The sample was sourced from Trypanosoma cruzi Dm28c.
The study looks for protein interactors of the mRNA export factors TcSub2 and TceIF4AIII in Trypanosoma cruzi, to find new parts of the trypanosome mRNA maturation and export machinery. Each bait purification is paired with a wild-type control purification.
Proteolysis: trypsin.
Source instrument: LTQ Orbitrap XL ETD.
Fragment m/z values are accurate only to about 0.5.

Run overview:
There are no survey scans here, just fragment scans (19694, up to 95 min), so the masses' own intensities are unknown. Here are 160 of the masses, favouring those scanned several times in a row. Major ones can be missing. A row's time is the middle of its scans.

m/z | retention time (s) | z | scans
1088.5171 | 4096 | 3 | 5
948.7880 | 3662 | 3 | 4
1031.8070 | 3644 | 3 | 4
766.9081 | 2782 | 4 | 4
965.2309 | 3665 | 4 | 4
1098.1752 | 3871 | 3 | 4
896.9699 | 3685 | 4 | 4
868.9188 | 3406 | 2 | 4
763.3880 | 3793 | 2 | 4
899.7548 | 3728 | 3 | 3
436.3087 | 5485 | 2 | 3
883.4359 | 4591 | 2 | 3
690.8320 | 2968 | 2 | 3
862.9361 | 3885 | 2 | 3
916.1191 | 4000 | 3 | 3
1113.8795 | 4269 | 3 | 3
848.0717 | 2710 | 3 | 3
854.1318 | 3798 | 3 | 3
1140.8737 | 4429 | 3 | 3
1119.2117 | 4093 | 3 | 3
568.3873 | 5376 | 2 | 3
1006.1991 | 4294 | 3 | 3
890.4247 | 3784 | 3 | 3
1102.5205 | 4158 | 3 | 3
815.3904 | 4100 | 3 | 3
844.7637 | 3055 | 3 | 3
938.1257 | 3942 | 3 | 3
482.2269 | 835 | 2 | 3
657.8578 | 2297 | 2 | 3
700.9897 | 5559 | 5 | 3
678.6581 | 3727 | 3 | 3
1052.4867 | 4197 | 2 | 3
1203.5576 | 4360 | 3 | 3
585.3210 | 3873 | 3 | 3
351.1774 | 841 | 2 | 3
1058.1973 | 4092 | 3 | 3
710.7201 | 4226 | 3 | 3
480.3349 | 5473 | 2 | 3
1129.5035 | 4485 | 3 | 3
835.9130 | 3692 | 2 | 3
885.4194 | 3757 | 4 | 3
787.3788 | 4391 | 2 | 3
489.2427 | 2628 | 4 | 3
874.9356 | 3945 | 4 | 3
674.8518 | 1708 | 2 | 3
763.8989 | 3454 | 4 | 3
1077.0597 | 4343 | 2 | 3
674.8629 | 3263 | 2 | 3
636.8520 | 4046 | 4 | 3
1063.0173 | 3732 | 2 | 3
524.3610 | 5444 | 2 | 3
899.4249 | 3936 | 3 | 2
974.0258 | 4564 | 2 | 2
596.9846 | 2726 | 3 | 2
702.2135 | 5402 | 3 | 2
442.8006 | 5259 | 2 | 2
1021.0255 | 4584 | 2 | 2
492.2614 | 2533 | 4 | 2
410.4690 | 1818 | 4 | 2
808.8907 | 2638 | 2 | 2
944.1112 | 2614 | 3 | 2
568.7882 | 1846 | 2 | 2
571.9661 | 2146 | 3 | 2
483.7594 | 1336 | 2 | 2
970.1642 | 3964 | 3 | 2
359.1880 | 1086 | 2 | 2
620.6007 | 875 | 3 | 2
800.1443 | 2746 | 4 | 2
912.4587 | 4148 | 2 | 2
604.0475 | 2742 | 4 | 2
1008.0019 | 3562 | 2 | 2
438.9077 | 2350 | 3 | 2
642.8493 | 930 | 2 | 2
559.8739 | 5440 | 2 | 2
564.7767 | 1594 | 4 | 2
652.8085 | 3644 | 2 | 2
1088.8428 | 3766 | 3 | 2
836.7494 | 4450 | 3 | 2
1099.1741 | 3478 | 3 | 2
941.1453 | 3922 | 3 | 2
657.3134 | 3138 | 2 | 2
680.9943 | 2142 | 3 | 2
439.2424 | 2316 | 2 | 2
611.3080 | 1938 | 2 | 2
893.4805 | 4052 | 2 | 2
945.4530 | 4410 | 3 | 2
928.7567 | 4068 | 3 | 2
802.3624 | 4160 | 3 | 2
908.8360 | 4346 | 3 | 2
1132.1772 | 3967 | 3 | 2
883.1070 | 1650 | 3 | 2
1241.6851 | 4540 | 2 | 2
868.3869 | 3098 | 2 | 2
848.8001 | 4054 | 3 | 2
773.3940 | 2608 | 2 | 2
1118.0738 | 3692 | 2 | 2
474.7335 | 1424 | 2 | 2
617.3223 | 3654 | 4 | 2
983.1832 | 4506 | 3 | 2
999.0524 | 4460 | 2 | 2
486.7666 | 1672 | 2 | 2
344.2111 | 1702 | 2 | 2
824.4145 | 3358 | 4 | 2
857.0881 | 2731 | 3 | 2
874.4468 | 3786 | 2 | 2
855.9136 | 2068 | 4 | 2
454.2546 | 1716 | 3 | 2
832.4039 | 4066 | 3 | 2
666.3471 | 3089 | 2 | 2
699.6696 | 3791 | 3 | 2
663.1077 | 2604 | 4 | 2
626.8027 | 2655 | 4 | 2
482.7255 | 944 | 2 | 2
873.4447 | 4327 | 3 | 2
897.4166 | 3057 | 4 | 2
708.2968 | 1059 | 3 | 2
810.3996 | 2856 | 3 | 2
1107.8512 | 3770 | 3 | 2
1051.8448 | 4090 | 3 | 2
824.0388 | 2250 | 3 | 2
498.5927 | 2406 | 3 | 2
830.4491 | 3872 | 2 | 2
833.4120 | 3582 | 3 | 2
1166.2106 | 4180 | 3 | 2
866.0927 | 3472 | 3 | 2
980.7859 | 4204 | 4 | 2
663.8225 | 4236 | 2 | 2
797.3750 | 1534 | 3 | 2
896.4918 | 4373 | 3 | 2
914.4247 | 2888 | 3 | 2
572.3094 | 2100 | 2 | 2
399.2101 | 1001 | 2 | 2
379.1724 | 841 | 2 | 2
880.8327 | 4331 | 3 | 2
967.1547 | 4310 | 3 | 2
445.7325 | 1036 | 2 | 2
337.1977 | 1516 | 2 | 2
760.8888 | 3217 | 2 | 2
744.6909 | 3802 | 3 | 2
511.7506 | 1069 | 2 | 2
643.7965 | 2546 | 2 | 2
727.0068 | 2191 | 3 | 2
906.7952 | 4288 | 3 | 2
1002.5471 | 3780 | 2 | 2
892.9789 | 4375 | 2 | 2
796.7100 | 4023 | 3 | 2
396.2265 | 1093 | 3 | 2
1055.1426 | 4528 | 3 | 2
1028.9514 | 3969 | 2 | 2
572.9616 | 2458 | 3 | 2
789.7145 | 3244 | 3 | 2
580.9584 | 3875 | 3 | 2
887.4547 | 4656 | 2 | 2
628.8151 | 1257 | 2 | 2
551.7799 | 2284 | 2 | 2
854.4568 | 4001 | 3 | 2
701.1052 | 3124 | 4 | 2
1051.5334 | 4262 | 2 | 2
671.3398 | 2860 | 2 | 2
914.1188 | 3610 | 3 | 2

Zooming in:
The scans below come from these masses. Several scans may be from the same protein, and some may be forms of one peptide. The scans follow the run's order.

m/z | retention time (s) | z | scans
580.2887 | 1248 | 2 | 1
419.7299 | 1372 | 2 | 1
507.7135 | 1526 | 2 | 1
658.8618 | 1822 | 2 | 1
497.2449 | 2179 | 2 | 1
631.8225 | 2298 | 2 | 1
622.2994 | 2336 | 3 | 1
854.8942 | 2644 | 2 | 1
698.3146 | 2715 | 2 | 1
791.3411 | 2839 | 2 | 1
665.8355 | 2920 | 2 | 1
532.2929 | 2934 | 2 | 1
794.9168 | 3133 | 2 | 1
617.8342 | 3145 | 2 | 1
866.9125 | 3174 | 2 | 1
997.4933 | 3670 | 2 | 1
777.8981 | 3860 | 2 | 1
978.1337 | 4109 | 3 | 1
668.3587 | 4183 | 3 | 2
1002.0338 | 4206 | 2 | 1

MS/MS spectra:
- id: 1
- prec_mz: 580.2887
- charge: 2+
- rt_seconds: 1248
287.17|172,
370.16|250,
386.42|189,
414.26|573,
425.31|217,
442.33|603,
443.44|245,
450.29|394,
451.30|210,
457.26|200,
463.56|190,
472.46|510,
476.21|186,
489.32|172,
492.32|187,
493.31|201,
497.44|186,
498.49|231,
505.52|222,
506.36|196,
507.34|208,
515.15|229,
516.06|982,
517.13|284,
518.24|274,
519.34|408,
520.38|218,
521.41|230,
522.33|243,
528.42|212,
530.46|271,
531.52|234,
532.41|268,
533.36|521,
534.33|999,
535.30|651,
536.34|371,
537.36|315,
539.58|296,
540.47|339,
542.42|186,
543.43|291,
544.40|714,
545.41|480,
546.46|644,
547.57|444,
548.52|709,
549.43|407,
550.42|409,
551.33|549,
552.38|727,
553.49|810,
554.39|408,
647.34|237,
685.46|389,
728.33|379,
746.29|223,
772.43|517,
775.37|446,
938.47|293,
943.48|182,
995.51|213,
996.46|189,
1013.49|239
Peak identities:
y4: 414.26
y6: 685.46
y7: 772.43
y9: 943.48
y9(2+): 472.46
y10(2+): 516.06
b7: 746.29
b10: 1013.49
b4-H2O: 370.16
b5-H2O: 457.26
b9-H2O: 938.47
b10-H2O: 995.51
Match: ESGNSDRPLGK (0.99)
Source protein: Mitochondrial RNA binding complex 1 subunit (TCDM_03925, V5BHU4)

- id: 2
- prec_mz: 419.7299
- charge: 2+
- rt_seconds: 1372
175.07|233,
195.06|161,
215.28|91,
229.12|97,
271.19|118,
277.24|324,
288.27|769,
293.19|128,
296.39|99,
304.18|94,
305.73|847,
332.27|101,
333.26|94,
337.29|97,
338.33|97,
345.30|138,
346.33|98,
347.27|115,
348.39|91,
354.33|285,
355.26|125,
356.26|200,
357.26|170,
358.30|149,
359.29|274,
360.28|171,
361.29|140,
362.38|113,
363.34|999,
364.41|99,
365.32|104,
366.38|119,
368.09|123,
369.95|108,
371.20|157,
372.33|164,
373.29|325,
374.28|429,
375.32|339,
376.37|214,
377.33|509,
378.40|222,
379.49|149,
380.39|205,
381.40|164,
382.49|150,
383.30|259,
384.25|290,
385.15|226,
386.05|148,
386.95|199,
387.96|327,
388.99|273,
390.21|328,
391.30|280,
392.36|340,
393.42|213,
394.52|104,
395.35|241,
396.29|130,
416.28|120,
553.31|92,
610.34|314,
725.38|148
Peak identities:
y1: 175.07
y2: 288.27
y3: 359.29
y4: 416.28
y5: 553.31
y5(2+): 277.24
y6: 610.34
y6(2+): 305.73
y7: 725.38
y7(2+): 363.34
b2: 229.12
Match: IDGHGAIR (0.99)
Source protein: Mitochondrial RNA binding complex 1 subunit (TCDM_03925, V5BHU4)

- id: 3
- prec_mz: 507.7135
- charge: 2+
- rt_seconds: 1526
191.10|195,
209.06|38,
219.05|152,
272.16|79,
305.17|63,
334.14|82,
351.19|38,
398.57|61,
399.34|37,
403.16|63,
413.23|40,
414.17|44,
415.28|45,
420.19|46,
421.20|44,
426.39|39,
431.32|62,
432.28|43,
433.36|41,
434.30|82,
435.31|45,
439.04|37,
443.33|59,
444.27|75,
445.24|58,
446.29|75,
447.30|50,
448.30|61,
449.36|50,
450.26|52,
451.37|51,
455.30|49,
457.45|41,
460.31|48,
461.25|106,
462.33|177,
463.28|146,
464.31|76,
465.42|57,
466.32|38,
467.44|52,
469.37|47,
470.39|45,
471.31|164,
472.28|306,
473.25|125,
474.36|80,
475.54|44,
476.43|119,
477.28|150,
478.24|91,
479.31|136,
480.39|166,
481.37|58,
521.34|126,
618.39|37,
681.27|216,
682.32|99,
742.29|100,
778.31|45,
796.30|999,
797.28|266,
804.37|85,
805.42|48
Peak identities:
y3: 305.17
y4: 434.30
y5: 521.34
y6: 681.27
y7: 796.30
y8(2+): 472.28
b2: 219.05
b3: 334.14
b7: 797.28
y7-H2O: 778.31
a2: 191.10
y6 M+1: 682.32
Match: AFDC[Carbamidomethyl]SESAK (0.99)
Source protein: Mitochondrial RNA binding complex 1 subunit (TCDM_03925, V5BHU4)

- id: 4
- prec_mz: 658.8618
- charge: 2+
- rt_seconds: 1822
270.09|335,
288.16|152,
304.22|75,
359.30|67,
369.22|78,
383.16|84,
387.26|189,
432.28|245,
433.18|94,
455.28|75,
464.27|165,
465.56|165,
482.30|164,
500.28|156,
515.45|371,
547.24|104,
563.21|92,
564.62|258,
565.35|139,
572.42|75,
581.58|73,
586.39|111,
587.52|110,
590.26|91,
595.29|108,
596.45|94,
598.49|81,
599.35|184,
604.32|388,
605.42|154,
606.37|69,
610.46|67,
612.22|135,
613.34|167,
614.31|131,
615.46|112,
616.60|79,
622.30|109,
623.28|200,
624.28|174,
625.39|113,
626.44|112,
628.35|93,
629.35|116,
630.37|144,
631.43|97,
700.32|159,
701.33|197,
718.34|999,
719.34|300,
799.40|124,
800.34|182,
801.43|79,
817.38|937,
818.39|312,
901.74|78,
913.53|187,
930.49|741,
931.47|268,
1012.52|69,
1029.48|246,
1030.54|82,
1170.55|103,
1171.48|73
Peak identities:
y3: 432.28
y4: 547.24
y5: 604.32
y6: 718.34
y7: 817.38
y8: 930.49
y9: 1029.48
y9(2+): 515.45
b3: 288.16
b4: 387.26
b5: 500.28
b6: 599.35
b11: 1170.55
y6-H2O: 700.32
y6-NH3: 701.33
y7-H2O: 799.40
y7-NH3: 800.34
y9-NH3: 1012.52
b3-H2O: 270.09
b4-H2O: 369.22
b5-H2O: 482.30
a4: 359.30
y3 M+1: 433.18
y5 M+1: 605.42
y6 M+1: 719.34
y7-NH3 M+1: 801.43
y7 M+1: 818.39
y8 M+1: 931.47
y9 M+1: 1030.54
b11 M+1: 1171.48
Match: STVVLVNGDREK (0.99)
Source protein: Mitochondrial RNA binding complex 1 subunit (TCDM_03925, V5BHU4)

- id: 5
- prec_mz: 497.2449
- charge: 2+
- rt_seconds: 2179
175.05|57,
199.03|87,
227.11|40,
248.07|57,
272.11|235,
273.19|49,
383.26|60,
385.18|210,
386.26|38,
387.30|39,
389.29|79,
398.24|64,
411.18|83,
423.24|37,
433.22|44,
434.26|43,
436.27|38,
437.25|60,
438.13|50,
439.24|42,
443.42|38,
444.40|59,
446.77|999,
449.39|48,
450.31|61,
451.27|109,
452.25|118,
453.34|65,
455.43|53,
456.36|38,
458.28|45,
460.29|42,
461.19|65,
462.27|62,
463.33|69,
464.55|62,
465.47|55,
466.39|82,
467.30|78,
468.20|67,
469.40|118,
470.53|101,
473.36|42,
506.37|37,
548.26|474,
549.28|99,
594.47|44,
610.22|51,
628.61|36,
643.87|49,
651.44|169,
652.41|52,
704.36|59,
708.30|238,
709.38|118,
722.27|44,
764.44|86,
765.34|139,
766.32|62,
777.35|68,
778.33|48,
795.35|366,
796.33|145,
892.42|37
Peak identities:
y1: 175.05
y2: 272.11
y3: 385.18
y4: 548.26
y5: 708.30
y6: 795.35
y7: 892.42
y7(2+): 446.77
b2: 199.03
b6: 722.27
y6-H2O: 777.35
y3 M+1: 386.26
y4 M+1: 549.28
y5 M+1: 709.38
y6 M+1: 796.33
Match: TPSC[Carbamidomethyl]YLPR (0.99)
Source protein: Mitochondrial RNA binding complex 1 subunit (TCDM_03925, V5BHU4)

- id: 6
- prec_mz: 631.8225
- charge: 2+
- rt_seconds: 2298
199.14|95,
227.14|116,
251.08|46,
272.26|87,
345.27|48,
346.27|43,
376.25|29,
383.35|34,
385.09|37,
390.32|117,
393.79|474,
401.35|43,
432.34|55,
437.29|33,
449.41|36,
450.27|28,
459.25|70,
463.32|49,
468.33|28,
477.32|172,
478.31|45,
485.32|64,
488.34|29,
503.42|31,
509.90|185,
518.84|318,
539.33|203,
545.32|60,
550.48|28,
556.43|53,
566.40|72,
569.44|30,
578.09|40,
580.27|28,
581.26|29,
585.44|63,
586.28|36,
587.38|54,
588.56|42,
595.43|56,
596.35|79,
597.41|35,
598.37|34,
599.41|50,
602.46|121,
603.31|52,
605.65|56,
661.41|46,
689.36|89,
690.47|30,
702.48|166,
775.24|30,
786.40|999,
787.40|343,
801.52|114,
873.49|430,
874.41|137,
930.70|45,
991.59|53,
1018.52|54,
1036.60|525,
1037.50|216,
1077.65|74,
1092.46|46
Peak identities:
y2: 272.26
y3: 401.35
y4: 488.34
y5: 545.32
y6: 602.46
y7: 689.36
y7(2+): 345.27
y8: 786.40
y8(2+): 393.79
y9: 873.49
y9(2+): 437.29
y10: 1036.60
y10(2+): 518.84
b2: 227.14
b3: 390.32
b4: 477.32
b6: 661.41
b10: 991.59
y3-H2O: 383.35
y10-H2O: 1018.52
y10-H2O(2+): 509.90
b4-H2O: 459.25
b5-H2O: 556.43
a2: 199.14
a4: 449.41
b4 M+1: 478.31
y6 M+1: 603.31
y8 M+1: 787.40
y9 M+1: 874.41
y10 M+1: 1037.50
Match: LLYSPSGGSEPR (0.99)
Source protein: Mitochondrial RNA binding complex 1 subunit (TCDM_03925, V5BHU4)

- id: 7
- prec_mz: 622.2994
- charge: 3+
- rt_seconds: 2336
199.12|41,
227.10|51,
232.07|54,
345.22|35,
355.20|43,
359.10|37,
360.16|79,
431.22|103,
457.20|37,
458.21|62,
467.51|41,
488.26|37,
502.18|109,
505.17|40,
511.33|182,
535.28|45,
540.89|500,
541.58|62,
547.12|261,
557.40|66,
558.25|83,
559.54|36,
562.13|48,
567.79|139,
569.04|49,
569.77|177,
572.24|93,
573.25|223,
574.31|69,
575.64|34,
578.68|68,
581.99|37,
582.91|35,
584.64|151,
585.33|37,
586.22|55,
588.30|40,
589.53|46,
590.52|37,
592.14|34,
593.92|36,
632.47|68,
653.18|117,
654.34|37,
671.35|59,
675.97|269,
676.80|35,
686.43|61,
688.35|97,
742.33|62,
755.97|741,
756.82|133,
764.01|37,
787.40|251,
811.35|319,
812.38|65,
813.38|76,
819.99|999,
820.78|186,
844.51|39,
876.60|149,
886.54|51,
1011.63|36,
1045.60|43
Peak identities:
y4: 588.30
y8(2+): 511.33
y9(2+): 567.79
y10(2+): 632.47
y11(2+): 675.97
y12(2+): 755.97
y13(2+): 819.99
y13(3+): 547.12
y14(2+): 876.60
y14(3+): 584.64
b2: 227.10
b3: 355.20
b7: 844.51
y8-H2O(2+): 502.18
a2: 199.12
y13-NH3(2+) or y13-H2O(2+): 811.35
Match: ILQC[Carbamidomethyl]SELSSC[Carbamidomethyl]VPC[Carbamidomethyl]RR (0.99)
Source protein: Mitochondrial RNA binding complex 1 subunit (TCDM_03925, V5BHU4)

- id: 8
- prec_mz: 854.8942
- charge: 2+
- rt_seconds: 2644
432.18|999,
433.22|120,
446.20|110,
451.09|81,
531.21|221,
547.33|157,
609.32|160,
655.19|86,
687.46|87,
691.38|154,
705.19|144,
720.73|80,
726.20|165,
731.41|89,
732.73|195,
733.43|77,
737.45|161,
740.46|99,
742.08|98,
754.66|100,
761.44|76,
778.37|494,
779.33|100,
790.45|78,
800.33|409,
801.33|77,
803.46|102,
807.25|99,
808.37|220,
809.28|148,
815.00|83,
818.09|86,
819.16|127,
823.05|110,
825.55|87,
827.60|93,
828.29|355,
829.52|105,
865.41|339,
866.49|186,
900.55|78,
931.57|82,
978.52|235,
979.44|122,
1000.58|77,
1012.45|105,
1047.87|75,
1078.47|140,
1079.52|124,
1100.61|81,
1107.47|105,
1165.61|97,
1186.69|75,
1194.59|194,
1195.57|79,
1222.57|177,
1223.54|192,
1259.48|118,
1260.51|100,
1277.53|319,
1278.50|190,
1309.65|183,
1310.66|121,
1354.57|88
Peak identities:
y3: 432.18
y4: 531.21
y5: 691.38
y6: 778.37
y7: 865.41
y8: 978.52
y9: 1107.47
y10: 1194.59
y11: 1354.57
y12(2+): 742.08
b6: 731.41
b8: 931.57
b11: 1277.53
y6-NH3: 761.44
b9-H2O: 1000.58
y3 M+1: 433.22
y6 M+1: 779.33
y7 M+1: 866.49
y8 M+1: 979.44
y10 M+1: 1195.57
b11 M+1: 1278.50
Match: ILQC[Carbamidomethyl]SELSSC[Carbamidomethyl]VPC[Carbamidomethyl]R (0.99)
Source protein: Mitochondrial RNA binding complex 1 subunit (TCDM_03925, V5BHU4)

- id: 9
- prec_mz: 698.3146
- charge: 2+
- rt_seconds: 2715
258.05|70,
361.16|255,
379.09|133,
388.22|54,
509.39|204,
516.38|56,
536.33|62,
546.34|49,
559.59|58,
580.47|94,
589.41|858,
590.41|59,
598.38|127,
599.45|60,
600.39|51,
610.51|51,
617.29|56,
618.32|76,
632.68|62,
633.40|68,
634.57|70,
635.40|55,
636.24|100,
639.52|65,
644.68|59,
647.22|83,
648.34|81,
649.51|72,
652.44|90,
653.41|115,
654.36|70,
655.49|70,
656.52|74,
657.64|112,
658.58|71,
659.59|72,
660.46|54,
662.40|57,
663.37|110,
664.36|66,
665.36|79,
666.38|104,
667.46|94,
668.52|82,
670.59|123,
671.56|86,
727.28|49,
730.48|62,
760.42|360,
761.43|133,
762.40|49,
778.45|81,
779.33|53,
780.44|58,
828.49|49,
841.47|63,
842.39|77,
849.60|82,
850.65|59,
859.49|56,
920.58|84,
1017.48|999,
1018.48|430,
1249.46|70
Peak identities:
y3: 388.22
y4: 516.38
y5: 663.37
y6: 760.42
y7: 920.58
y8: 1017.48
y8(2+): 509.39
y9(2+): 589.41
b3: 379.09
b5: 636.24
b10: 1249.46
y2-NH3: 258.05
b3-H2O: 361.16
b5-H2O: 618.32
y6 M+1: 761.43
y8 M+1: 1018.48
Match: MSC[Carbamidomethyl]PC[Carbamidomethyl]PFQLQK (0.99)
Source protein: Mitochondrial RNA binding complex 1 subunit (TCDM_03925, V5BHU4)

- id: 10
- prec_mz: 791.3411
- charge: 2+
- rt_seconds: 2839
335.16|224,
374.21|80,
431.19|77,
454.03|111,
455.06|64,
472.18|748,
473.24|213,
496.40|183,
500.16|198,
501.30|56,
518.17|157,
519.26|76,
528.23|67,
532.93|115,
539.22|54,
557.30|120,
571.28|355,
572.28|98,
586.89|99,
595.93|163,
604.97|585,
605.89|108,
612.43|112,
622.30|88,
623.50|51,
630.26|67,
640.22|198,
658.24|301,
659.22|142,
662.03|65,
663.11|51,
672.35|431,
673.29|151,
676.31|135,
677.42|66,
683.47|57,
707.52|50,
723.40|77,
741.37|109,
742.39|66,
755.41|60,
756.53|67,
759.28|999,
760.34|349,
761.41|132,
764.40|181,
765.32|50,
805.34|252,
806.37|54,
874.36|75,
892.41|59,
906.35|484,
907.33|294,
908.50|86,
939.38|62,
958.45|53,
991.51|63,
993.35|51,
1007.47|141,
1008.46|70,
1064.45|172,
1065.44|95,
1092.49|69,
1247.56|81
Peak identities:
y2: 335.16
y3: 472.18
y4: 571.28
y5: 672.35
y6: 759.28
y7: 906.35
y8: 1007.47
y9: 1064.45
y9(2+): 532.93
y11(2+): 604.97
b3: 374.21
b4: 431.19
b5: 518.17
b7: 676.31
b12: 1247.56
y6-H2O: 741.37
y11-H2O(2+): 595.93
b5-H2O: 500.16
b6-H2O: 557.30
b7-H2O: 658.24
b8-H2O: 805.34
b9-H2O: 892.41
b10-H2O: 993.35
b11-H2O: 1092.49
y3 M+1: 473.24
b5-H2O M+1: 501.30
y4 M+1: 572.28
y5 M+1: 673.29
b7 M+1: 677.42
y6 M+1: 760.34
y7 M+1: 907.33
y8 M+1: 1008.46
y9 M+1: 1065.44
Match: [Gln->pyro-Glu]-QFDGSGTFSTVHC[Carbamidomethyl]R (0.99)
Source protein: Mitochondrial RNA binding complex 1 subunit (TCDM_03925, V5BHU4)

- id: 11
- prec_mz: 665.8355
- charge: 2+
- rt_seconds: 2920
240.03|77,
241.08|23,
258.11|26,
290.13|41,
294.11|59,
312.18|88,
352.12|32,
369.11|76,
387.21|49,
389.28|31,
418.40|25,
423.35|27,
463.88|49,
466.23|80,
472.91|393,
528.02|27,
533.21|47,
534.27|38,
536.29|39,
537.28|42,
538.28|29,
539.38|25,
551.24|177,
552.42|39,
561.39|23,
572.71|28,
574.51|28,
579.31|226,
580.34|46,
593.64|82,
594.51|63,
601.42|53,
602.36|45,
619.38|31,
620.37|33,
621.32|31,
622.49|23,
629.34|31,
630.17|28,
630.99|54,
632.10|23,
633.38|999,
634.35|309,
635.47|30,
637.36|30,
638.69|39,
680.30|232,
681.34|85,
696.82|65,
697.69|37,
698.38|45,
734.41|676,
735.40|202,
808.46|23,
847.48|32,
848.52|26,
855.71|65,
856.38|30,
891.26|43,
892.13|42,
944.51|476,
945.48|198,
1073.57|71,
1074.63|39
Peak identities:
y2: 290.13
y3: 389.28
y4: 536.29
y5: 633.38
y6: 734.41
y7: 847.48
y8: 944.51
y8(2+): 472.91
y9: 1073.57
y9(2+): 537.28
b2: 258.11
b3: 387.21
b6: 698.38
b2-H2O: 240.03
b3-H2O: 369.11
b4-H2O: 466.23
b5-H2O: 579.31
b6-H2O: 680.30
y5 M+1: 634.35
y6 M+1: 735.40
y8 M+1: 945.48
y9 M+1: 1074.63
Match: EQEPITPFVDR (0.99)
Source protein: Mitochondrial RNA binding complex 1 subunit (TCDM_03925, V5BHU4)

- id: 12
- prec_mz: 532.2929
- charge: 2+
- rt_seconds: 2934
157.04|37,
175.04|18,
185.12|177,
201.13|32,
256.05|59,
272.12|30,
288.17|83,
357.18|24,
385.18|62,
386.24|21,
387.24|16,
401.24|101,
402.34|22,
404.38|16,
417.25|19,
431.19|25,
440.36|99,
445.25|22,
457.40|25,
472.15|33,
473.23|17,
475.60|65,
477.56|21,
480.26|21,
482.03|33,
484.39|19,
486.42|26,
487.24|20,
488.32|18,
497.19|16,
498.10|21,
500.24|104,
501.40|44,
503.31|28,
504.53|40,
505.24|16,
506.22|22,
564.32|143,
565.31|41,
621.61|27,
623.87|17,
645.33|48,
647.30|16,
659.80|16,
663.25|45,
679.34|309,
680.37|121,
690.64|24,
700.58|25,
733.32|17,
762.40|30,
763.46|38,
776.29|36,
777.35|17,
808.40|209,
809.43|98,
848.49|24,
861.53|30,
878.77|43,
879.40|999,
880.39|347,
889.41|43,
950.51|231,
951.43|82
Peak identities:
y1: 175.04
y2: 288.17
y3: 401.24
y4: 564.32
y5: 679.34
y6: 808.40
y7: 879.40
y7(2+): 440.36
y8: 950.51
b2: 185.12
b3: 256.05
b4: 385.18
b5: 500.24
b6: 663.25
b7: 776.29
b8: 889.41
b6-H2O: 645.33
a4: 357.18
b4 M+1: 386.24
y3 M+1: 402.34
b5 M+1: 501.40
y4 M+1: 565.31
y5 M+1: 680.37
b7 M+1: 777.35
y6 M+1: 809.43
y7 M+1: 880.39
y8 M+1: 951.43
Match: IAAEDYILR (0.99)
Source protein: Mitochondrial RNA binding complex 1 subunit (TCDM_03925, V5BHU4)

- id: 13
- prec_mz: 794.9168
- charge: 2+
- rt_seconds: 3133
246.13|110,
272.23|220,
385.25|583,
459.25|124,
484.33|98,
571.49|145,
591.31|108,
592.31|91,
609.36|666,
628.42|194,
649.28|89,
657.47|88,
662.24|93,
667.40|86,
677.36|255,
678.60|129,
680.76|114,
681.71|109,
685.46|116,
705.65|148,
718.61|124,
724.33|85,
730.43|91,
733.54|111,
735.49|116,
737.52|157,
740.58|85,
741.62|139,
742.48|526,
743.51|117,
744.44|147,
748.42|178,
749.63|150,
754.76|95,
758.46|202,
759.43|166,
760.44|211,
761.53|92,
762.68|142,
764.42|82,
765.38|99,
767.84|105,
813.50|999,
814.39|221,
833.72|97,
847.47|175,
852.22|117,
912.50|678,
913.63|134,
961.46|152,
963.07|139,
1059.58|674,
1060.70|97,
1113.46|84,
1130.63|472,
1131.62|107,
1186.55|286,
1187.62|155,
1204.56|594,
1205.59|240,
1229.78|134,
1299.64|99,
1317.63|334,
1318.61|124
Peak identities:
y2: 272.23
y3: 385.25
y4: 484.33
y5: 571.49
y6: 628.42
y7: 742.48
y8: 813.50
y9: 912.50
y10: 1059.58
y11: 1130.63
y12: 1229.78
b5: 459.25
b7: 677.36
b9: 847.47
b10: 961.46
b13: 1204.56
b14: 1317.63
b8-H2O: 758.46
b13-H2O: 1186.55
b14-H2O: 1299.64
a7: 649.28
a8: 748.42
y7 M+1: 743.51
y8 M+1: 814.39
y9 M+1: 913.63
y10 M+1: 1060.70
y11 M+1: 1131.62
b13-H2O M+1: 1187.62
b13 M+1: 1205.59
b14 M+1: 1318.61
Match: AAGC[Carbamidomethyl]VAFVANGSVLPR (0.99)
Source protein: Mitochondrial RNA binding complex 1 subunit (TCDM_03925, V5BHU4)

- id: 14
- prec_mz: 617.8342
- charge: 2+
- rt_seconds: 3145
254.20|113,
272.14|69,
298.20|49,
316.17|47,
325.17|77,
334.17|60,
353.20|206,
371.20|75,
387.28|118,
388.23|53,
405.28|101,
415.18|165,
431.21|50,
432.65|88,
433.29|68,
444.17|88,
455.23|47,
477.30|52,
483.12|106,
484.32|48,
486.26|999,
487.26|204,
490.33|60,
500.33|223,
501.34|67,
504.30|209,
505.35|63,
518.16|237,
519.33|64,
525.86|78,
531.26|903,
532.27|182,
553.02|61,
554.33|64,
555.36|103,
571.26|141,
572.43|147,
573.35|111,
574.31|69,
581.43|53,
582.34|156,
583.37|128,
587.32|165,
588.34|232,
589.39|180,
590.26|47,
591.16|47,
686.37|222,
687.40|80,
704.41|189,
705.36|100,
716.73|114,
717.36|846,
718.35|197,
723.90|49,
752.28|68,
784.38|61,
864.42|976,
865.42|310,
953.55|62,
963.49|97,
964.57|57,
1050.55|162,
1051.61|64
Peak identities:
y4: 531.26
y6: 717.36
y7: 864.42
y7(2+): 432.65
y8: 963.49
y9: 1050.55
y9(2+): 525.86
y10(2+): 582.34
b3: 272.14
b4: 371.20
b5: 518.16
b7: 704.41
b3-H2O: 254.20
b4-H2O: 353.20
b5-H2O: 500.33
b7-H2O: 686.37
a5: 490.33
b5-H2O M+1: 501.34
b5 M+1: 519.33
y4 M+1: 532.27
b7-H2O M+1: 687.40
b7 M+1: 705.36
y6 M+1: 718.35
y7 M+1: 865.42
y8 M+1: 964.57
y9 M+1: 1051.61
Match: AISVFVSPMQR (0.95)
Source protein: Mitochondrial RNA binding complex 1 subunit (TCDM_03925, V5BHU4)

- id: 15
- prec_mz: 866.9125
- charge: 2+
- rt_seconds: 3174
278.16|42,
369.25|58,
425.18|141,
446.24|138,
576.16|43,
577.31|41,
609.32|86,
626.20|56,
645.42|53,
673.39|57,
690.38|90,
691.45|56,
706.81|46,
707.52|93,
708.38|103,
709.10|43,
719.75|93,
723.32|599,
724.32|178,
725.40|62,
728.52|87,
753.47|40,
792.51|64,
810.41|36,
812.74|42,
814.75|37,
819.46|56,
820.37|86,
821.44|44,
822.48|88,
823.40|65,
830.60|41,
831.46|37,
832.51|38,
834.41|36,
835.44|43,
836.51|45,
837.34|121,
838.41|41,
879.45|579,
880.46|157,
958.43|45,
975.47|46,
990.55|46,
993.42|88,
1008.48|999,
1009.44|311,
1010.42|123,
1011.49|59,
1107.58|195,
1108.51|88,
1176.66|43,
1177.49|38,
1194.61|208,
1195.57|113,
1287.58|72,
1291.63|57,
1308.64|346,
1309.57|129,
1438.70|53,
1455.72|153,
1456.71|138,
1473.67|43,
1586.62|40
Peak identities:
y4: 446.24
y5: 609.32
y6: 723.32
y7: 822.48
y8: 879.45
y9: 1008.48
y10: 1107.58
y11: 1194.61
y12: 1308.64
y13: 1455.72
y13(2+): 728.52
b2: 278.16
b3: 425.18
b5: 626.20
b11: 1287.58
b13: 1473.67
b14: 1586.62
y9-H2O: 990.55
y11-H2O: 1176.66
y12-NH3: 1291.63
y13-NH3: 1438.70
b6-NH3: 708.38
b7-NH3: 837.34
b9-NH3: 993.42
y6 M+1: 724.32
b7-NH3 M+1: 838.41
y8 M+1: 880.46
y9 M+1: 1009.44
y10 M+1: 1108.51
y11 M+1: 1195.57
y12 M+1: 1309.57
y13 M+1: 1456.71
Match: NYFNSVEGVNYGELK (0.99)
Source protein: Mitochondrial RNA binding complex 1 subunit (TCDM_03925, V5BHU4)

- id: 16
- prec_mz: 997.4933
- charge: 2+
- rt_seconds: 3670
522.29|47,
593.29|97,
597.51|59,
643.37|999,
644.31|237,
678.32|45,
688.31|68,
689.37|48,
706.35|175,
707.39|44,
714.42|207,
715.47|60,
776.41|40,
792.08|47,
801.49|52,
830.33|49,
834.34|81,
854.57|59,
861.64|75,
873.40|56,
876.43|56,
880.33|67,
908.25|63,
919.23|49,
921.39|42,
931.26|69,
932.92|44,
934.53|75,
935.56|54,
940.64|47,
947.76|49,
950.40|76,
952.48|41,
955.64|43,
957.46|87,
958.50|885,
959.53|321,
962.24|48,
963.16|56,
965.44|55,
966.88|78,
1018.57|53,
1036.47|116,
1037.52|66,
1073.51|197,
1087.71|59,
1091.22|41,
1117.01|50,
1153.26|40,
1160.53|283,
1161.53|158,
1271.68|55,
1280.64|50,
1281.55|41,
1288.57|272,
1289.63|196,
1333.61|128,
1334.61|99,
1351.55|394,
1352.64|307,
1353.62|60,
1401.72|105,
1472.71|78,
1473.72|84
Peak identities:
y6: 643.37
y7: 714.42
y9: 958.50
y10: 1073.51
y11: 1160.53
y12: 1288.57
y13: 1401.72
y14: 1472.71
b4: 522.29
b5: 593.29
b6: 706.35
b7: 834.34
b8: 921.39
b9: 1036.47
b11: 1280.64
b12: 1351.55
y12-NH3: 1271.68
b6-H2O: 688.31
b9-H2O: 1018.57
b12-H2O: 1333.61
a6: 678.32
y6 M+1: 644.31
b6 M+1: 707.39
y7 M+1: 715.47
y9 M+1: 959.53
b9 M+1: 1037.52
y11 M+1: 1161.53
b11 M+1: 1281.55
y12 M+1: 1289.63
b12 M+1: 1352.64
y14 M+1: 1473.72
Match: C[Carbamidomethyl]TFLAIQSDPFAPGSQVR (0.99)
Source protein: Mitochondrial RNA binding complex 1 subunit (TCDM_03925, V5BHU4)

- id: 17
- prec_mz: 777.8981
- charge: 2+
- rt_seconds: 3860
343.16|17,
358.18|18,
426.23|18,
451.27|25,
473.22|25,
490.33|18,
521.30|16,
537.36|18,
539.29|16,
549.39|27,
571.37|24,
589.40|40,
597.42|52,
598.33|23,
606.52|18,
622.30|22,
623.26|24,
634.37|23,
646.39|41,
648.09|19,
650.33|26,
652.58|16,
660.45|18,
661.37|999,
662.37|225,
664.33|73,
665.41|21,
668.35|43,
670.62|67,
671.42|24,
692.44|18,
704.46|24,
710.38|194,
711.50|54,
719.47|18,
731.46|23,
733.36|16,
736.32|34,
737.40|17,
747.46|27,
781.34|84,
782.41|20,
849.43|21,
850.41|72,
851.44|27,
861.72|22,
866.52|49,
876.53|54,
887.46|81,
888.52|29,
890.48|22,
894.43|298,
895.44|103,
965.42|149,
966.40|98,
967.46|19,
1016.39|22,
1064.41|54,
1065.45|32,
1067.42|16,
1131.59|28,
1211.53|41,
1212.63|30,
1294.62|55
Peak identities:
y3: 451.27
y5: 661.37
y7: 887.46
y9: 1131.59
y10: 1294.62
b5: 668.35
b6: 781.34
b7: 894.43
b5-H2O: 650.33
b7-H2O: 876.53
a7: 866.52
y5 M+1: 662.37
b6 M+1: 782.41
y7 M+1: 888.52
b7 M+1: 895.44
Match: IFYDELLPIM[Oxidation]ER (0.99)
Source protein: Mitochondrial RNA binding complex 1 subunit (TCDM_03925, V5BHU4)

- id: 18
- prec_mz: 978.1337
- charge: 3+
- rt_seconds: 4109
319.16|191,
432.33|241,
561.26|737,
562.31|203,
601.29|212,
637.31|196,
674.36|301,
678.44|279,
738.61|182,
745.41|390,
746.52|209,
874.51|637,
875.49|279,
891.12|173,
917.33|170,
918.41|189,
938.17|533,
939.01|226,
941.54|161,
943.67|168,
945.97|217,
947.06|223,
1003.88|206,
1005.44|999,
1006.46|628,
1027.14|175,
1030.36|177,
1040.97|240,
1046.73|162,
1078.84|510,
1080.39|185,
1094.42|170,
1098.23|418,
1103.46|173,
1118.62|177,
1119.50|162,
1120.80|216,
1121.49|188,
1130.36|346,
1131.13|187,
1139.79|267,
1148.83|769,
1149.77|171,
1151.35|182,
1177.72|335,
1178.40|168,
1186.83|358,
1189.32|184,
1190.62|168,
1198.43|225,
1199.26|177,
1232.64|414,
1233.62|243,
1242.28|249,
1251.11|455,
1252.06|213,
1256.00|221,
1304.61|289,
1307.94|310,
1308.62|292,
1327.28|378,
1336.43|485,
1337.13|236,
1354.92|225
Peak identities:
y3: 319.16
y4: 432.33
y5: 561.26
y6: 674.36
y7: 745.41
y8: 874.51
y9: 1005.44
y10: 1118.62
y11: 1232.64
y18(2+): 918.41
y22(2+): 1098.23
y23(2+): 1148.83
b6: 637.31
b22(2+): 1094.42
b23(2+): 1130.36
b24(2+): 1186.83
b25(2+): 1251.11
b26(2+): 1307.94
b27(2+): 1336.43
b11-H2O: 1080.39
b24-H2O(2+): 1177.72
b25-H2O(2+): 1242.28
b27-H2O(2+): 1327.28
y5 M+1: 562.31
y7 M+1: 746.52
y8 M+1: 875.49
y9 M+1: 1006.46
y11 M+1: 1233.62
Match: TTTSFVTSDASGSTSQAANIMEALELGSR (0.99)
Source protein: Mitochondrial RNA binding complex 1 subunit (TCDM_03925, V5BHU4)

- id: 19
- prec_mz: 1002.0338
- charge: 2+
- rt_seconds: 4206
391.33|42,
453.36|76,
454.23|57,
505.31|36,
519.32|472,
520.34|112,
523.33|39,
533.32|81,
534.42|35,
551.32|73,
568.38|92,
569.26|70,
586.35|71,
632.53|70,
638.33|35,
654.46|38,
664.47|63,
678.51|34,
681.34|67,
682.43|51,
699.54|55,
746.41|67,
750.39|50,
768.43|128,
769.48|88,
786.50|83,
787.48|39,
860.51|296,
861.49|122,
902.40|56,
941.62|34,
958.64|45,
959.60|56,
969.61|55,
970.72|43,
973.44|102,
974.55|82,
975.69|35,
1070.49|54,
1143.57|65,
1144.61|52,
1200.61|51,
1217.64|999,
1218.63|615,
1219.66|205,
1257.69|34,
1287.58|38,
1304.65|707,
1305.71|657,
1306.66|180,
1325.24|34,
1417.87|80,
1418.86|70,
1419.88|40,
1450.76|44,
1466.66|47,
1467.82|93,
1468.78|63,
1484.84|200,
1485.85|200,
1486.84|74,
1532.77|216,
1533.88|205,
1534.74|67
Peak identities:
y4: 519.32
y5: 632.53
y6: 746.41
y7: 860.51
y8: 973.44
y10: 1217.64
y11: 1304.65
y12: 1417.87
y13: 1532.77
y17(2+): 958.64
b6: 586.35
b7: 699.54
b8: 786.50
b11: 1143.57
b12: 1257.69
b14: 1484.84
y10-NH3: 1200.61
b5-H2O: 453.36
b6-H2O: 568.38
b7-H2O: 681.34
b8-H2O: 768.43
b14-H2O: 1466.66
b14-NH3: 1467.82
y4 M+1: 520.34
b8 M+1: 787.48
y7 M+1: 861.49
b11 M+1: 1144.61
y10 M+1: 1218.63
y11 M+1: 1305.71
y12 M+1: 1418.86
b14-NH3 M+1: 1468.78
b14 M+1: 1485.85
y13 M+1: 1533.88
Match: SINGVDISPFINNLPFQK (0.99)
Source protein: Mitochondrial RNA binding complex 1 subunit (TCDM_03925, V5BHU4)

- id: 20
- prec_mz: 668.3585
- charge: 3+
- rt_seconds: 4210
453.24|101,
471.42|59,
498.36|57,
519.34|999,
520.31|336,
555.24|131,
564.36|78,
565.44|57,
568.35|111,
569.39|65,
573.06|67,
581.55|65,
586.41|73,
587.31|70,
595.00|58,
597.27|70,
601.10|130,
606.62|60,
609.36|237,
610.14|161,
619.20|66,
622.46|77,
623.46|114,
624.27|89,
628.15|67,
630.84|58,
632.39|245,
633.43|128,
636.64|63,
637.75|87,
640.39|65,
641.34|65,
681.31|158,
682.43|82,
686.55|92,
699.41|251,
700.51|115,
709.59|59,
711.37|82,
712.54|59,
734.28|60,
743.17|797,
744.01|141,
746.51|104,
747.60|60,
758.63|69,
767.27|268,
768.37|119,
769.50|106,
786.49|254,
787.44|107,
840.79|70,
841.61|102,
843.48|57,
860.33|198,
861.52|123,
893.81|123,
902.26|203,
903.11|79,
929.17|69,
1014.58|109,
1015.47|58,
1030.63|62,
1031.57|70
Same neutral mass as scan 19, in a different charge state and at about the same time. Shared peaks include scan 19's b6, b7, b8, y4, y5 and y6.
Peak identities:
y4: 519.34
y5: 632.39
y6: 746.51
y10(2+): 609.36
y12(2+): 709.59
y13(2+): 767.27
y16(2+): 902.26
b5: 471.42
b6: 586.41
b7: 699.41
b8: 786.49
b10: 1030.63
b13(2+): 686.55
b14(2+): 743.17
b17(2+): 929.17
y7-NH3: 843.48
b5-H2O: 453.24
b6-H2O: 568.35
y4 M+1: 520.31
y5 M+1: 633.43
b7 M+1: 700.51
y6 M+1: 747.60
b8 M+1: 787.44
Match: SINGVDISPFINNLPFQK (0.99)
Source protein: Mitochondrial RNA binding complex 1 subunit (TCDM_03925, V5BHU4)

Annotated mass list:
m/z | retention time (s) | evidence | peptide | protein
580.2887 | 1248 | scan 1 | ESGNSDRPLGK | Mitochondrial RNA binding complex 1 subunit (V5BHU4)
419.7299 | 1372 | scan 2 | IDGHGAIR | Mitochondrial RNA binding complex 1 subunit (V5BHU4)
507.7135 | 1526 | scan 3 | AFDC[Carbamidomethyl]SESAK | Mitochondrial RNA binding complex 1 subunit (V5BHU4)
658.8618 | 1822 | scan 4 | STVVLVNGDREK | Mitochondrial RNA binding complex 1 subunit (V5BHU4)
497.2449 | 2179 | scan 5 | TPSC[Carbamidomethyl]YLPR | Mitochondrial RNA binding complex 1 subunit (V5BHU4)
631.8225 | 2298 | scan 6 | LLYSPSGGSEPR | Mitochondrial RNA binding complex 1 subunit (V5BHU4)
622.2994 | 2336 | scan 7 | ILQC[Carbamidomethyl]SELSSC[Carbamidomethyl]VPC[Carbamidomethyl]RR | Mitochondrial RNA binding complex 1 subunit (V5BHU4)
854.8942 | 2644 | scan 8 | ILQC[Carbamidomethyl]SELSSC[Carbamidomethyl]VPC[Carbamidomethyl]R | Mitochondrial RNA binding complex 1 subunit (V5BHU4)
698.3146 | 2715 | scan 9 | MSC[Carbamidomethyl]PC[Carbamidomethyl]PFQLQK | Mitochondrial RNA binding complex 1 subunit (V5BHU4)
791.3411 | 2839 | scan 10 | [Gln->pyro-Glu]-QFDGSGTFSTVHC[Carbamidomethyl]R | Mitochondrial RNA binding complex 1 subunit (V5BHU4)
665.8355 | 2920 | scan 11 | EQEPITPFVDR | Mitochondrial RNA binding complex 1 subunit (V5BHU4)
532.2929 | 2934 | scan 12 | IAAEDYILR | Mitochondrial RNA binding complex 1 subunit (V5BHU4)
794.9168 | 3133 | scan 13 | AAGC[Carbamidomethyl]VAFVANGSVLPR | Mitochondrial RNA binding complex 1 subunit (V5BHU4)
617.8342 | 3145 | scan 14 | AISVFVSPMQR | Mitochondrial RNA binding complex 1 subunit (V5BHU4)
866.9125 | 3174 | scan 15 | NYFNSVEGVNYGELK | Mitochondrial RNA binding complex 1 subunit (V5BHU4)
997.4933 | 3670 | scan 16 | C[Carbamidomethyl]TFLAIQSDPFAPGSQVR | Mitochondrial RNA binding complex 1 subunit (V5BHU4)
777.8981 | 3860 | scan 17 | IFYDELLPIM[Oxidation]ER | Mitochondrial RNA binding complex 1 subunit (V5BHU4)
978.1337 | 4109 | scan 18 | TTTSFVTSDASGSTSQAANIMEALELGSR | Mitochondrial RNA binding complex 1 subunit (V5BHU4)
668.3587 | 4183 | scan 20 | SINGVDISPFINNLPFQK | Mitochondrial RNA binding complex 1 subunit (V5BHU4)
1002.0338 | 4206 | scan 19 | SINGVDISPFINNLPFQK | Mitochondrial RNA binding complex 1 subunit (V5BHU4)

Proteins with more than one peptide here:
- Scans 1, 2, 3, 4, 5, 6, 7, 8, 9, 10, 11, 12, 13, 14, 15, 16, 17, 18, 19 and 20: 19 peptides of Mitochondrial RNA binding complex 1 subunit (TCDM_03925, V5BHU4). These scans cover residues 52-66, 81-133, 164-175, 195-214, 243-269, 352-398, 425-435, 472-480, 496-520, 587-598 and 626-633 of its 662 residues.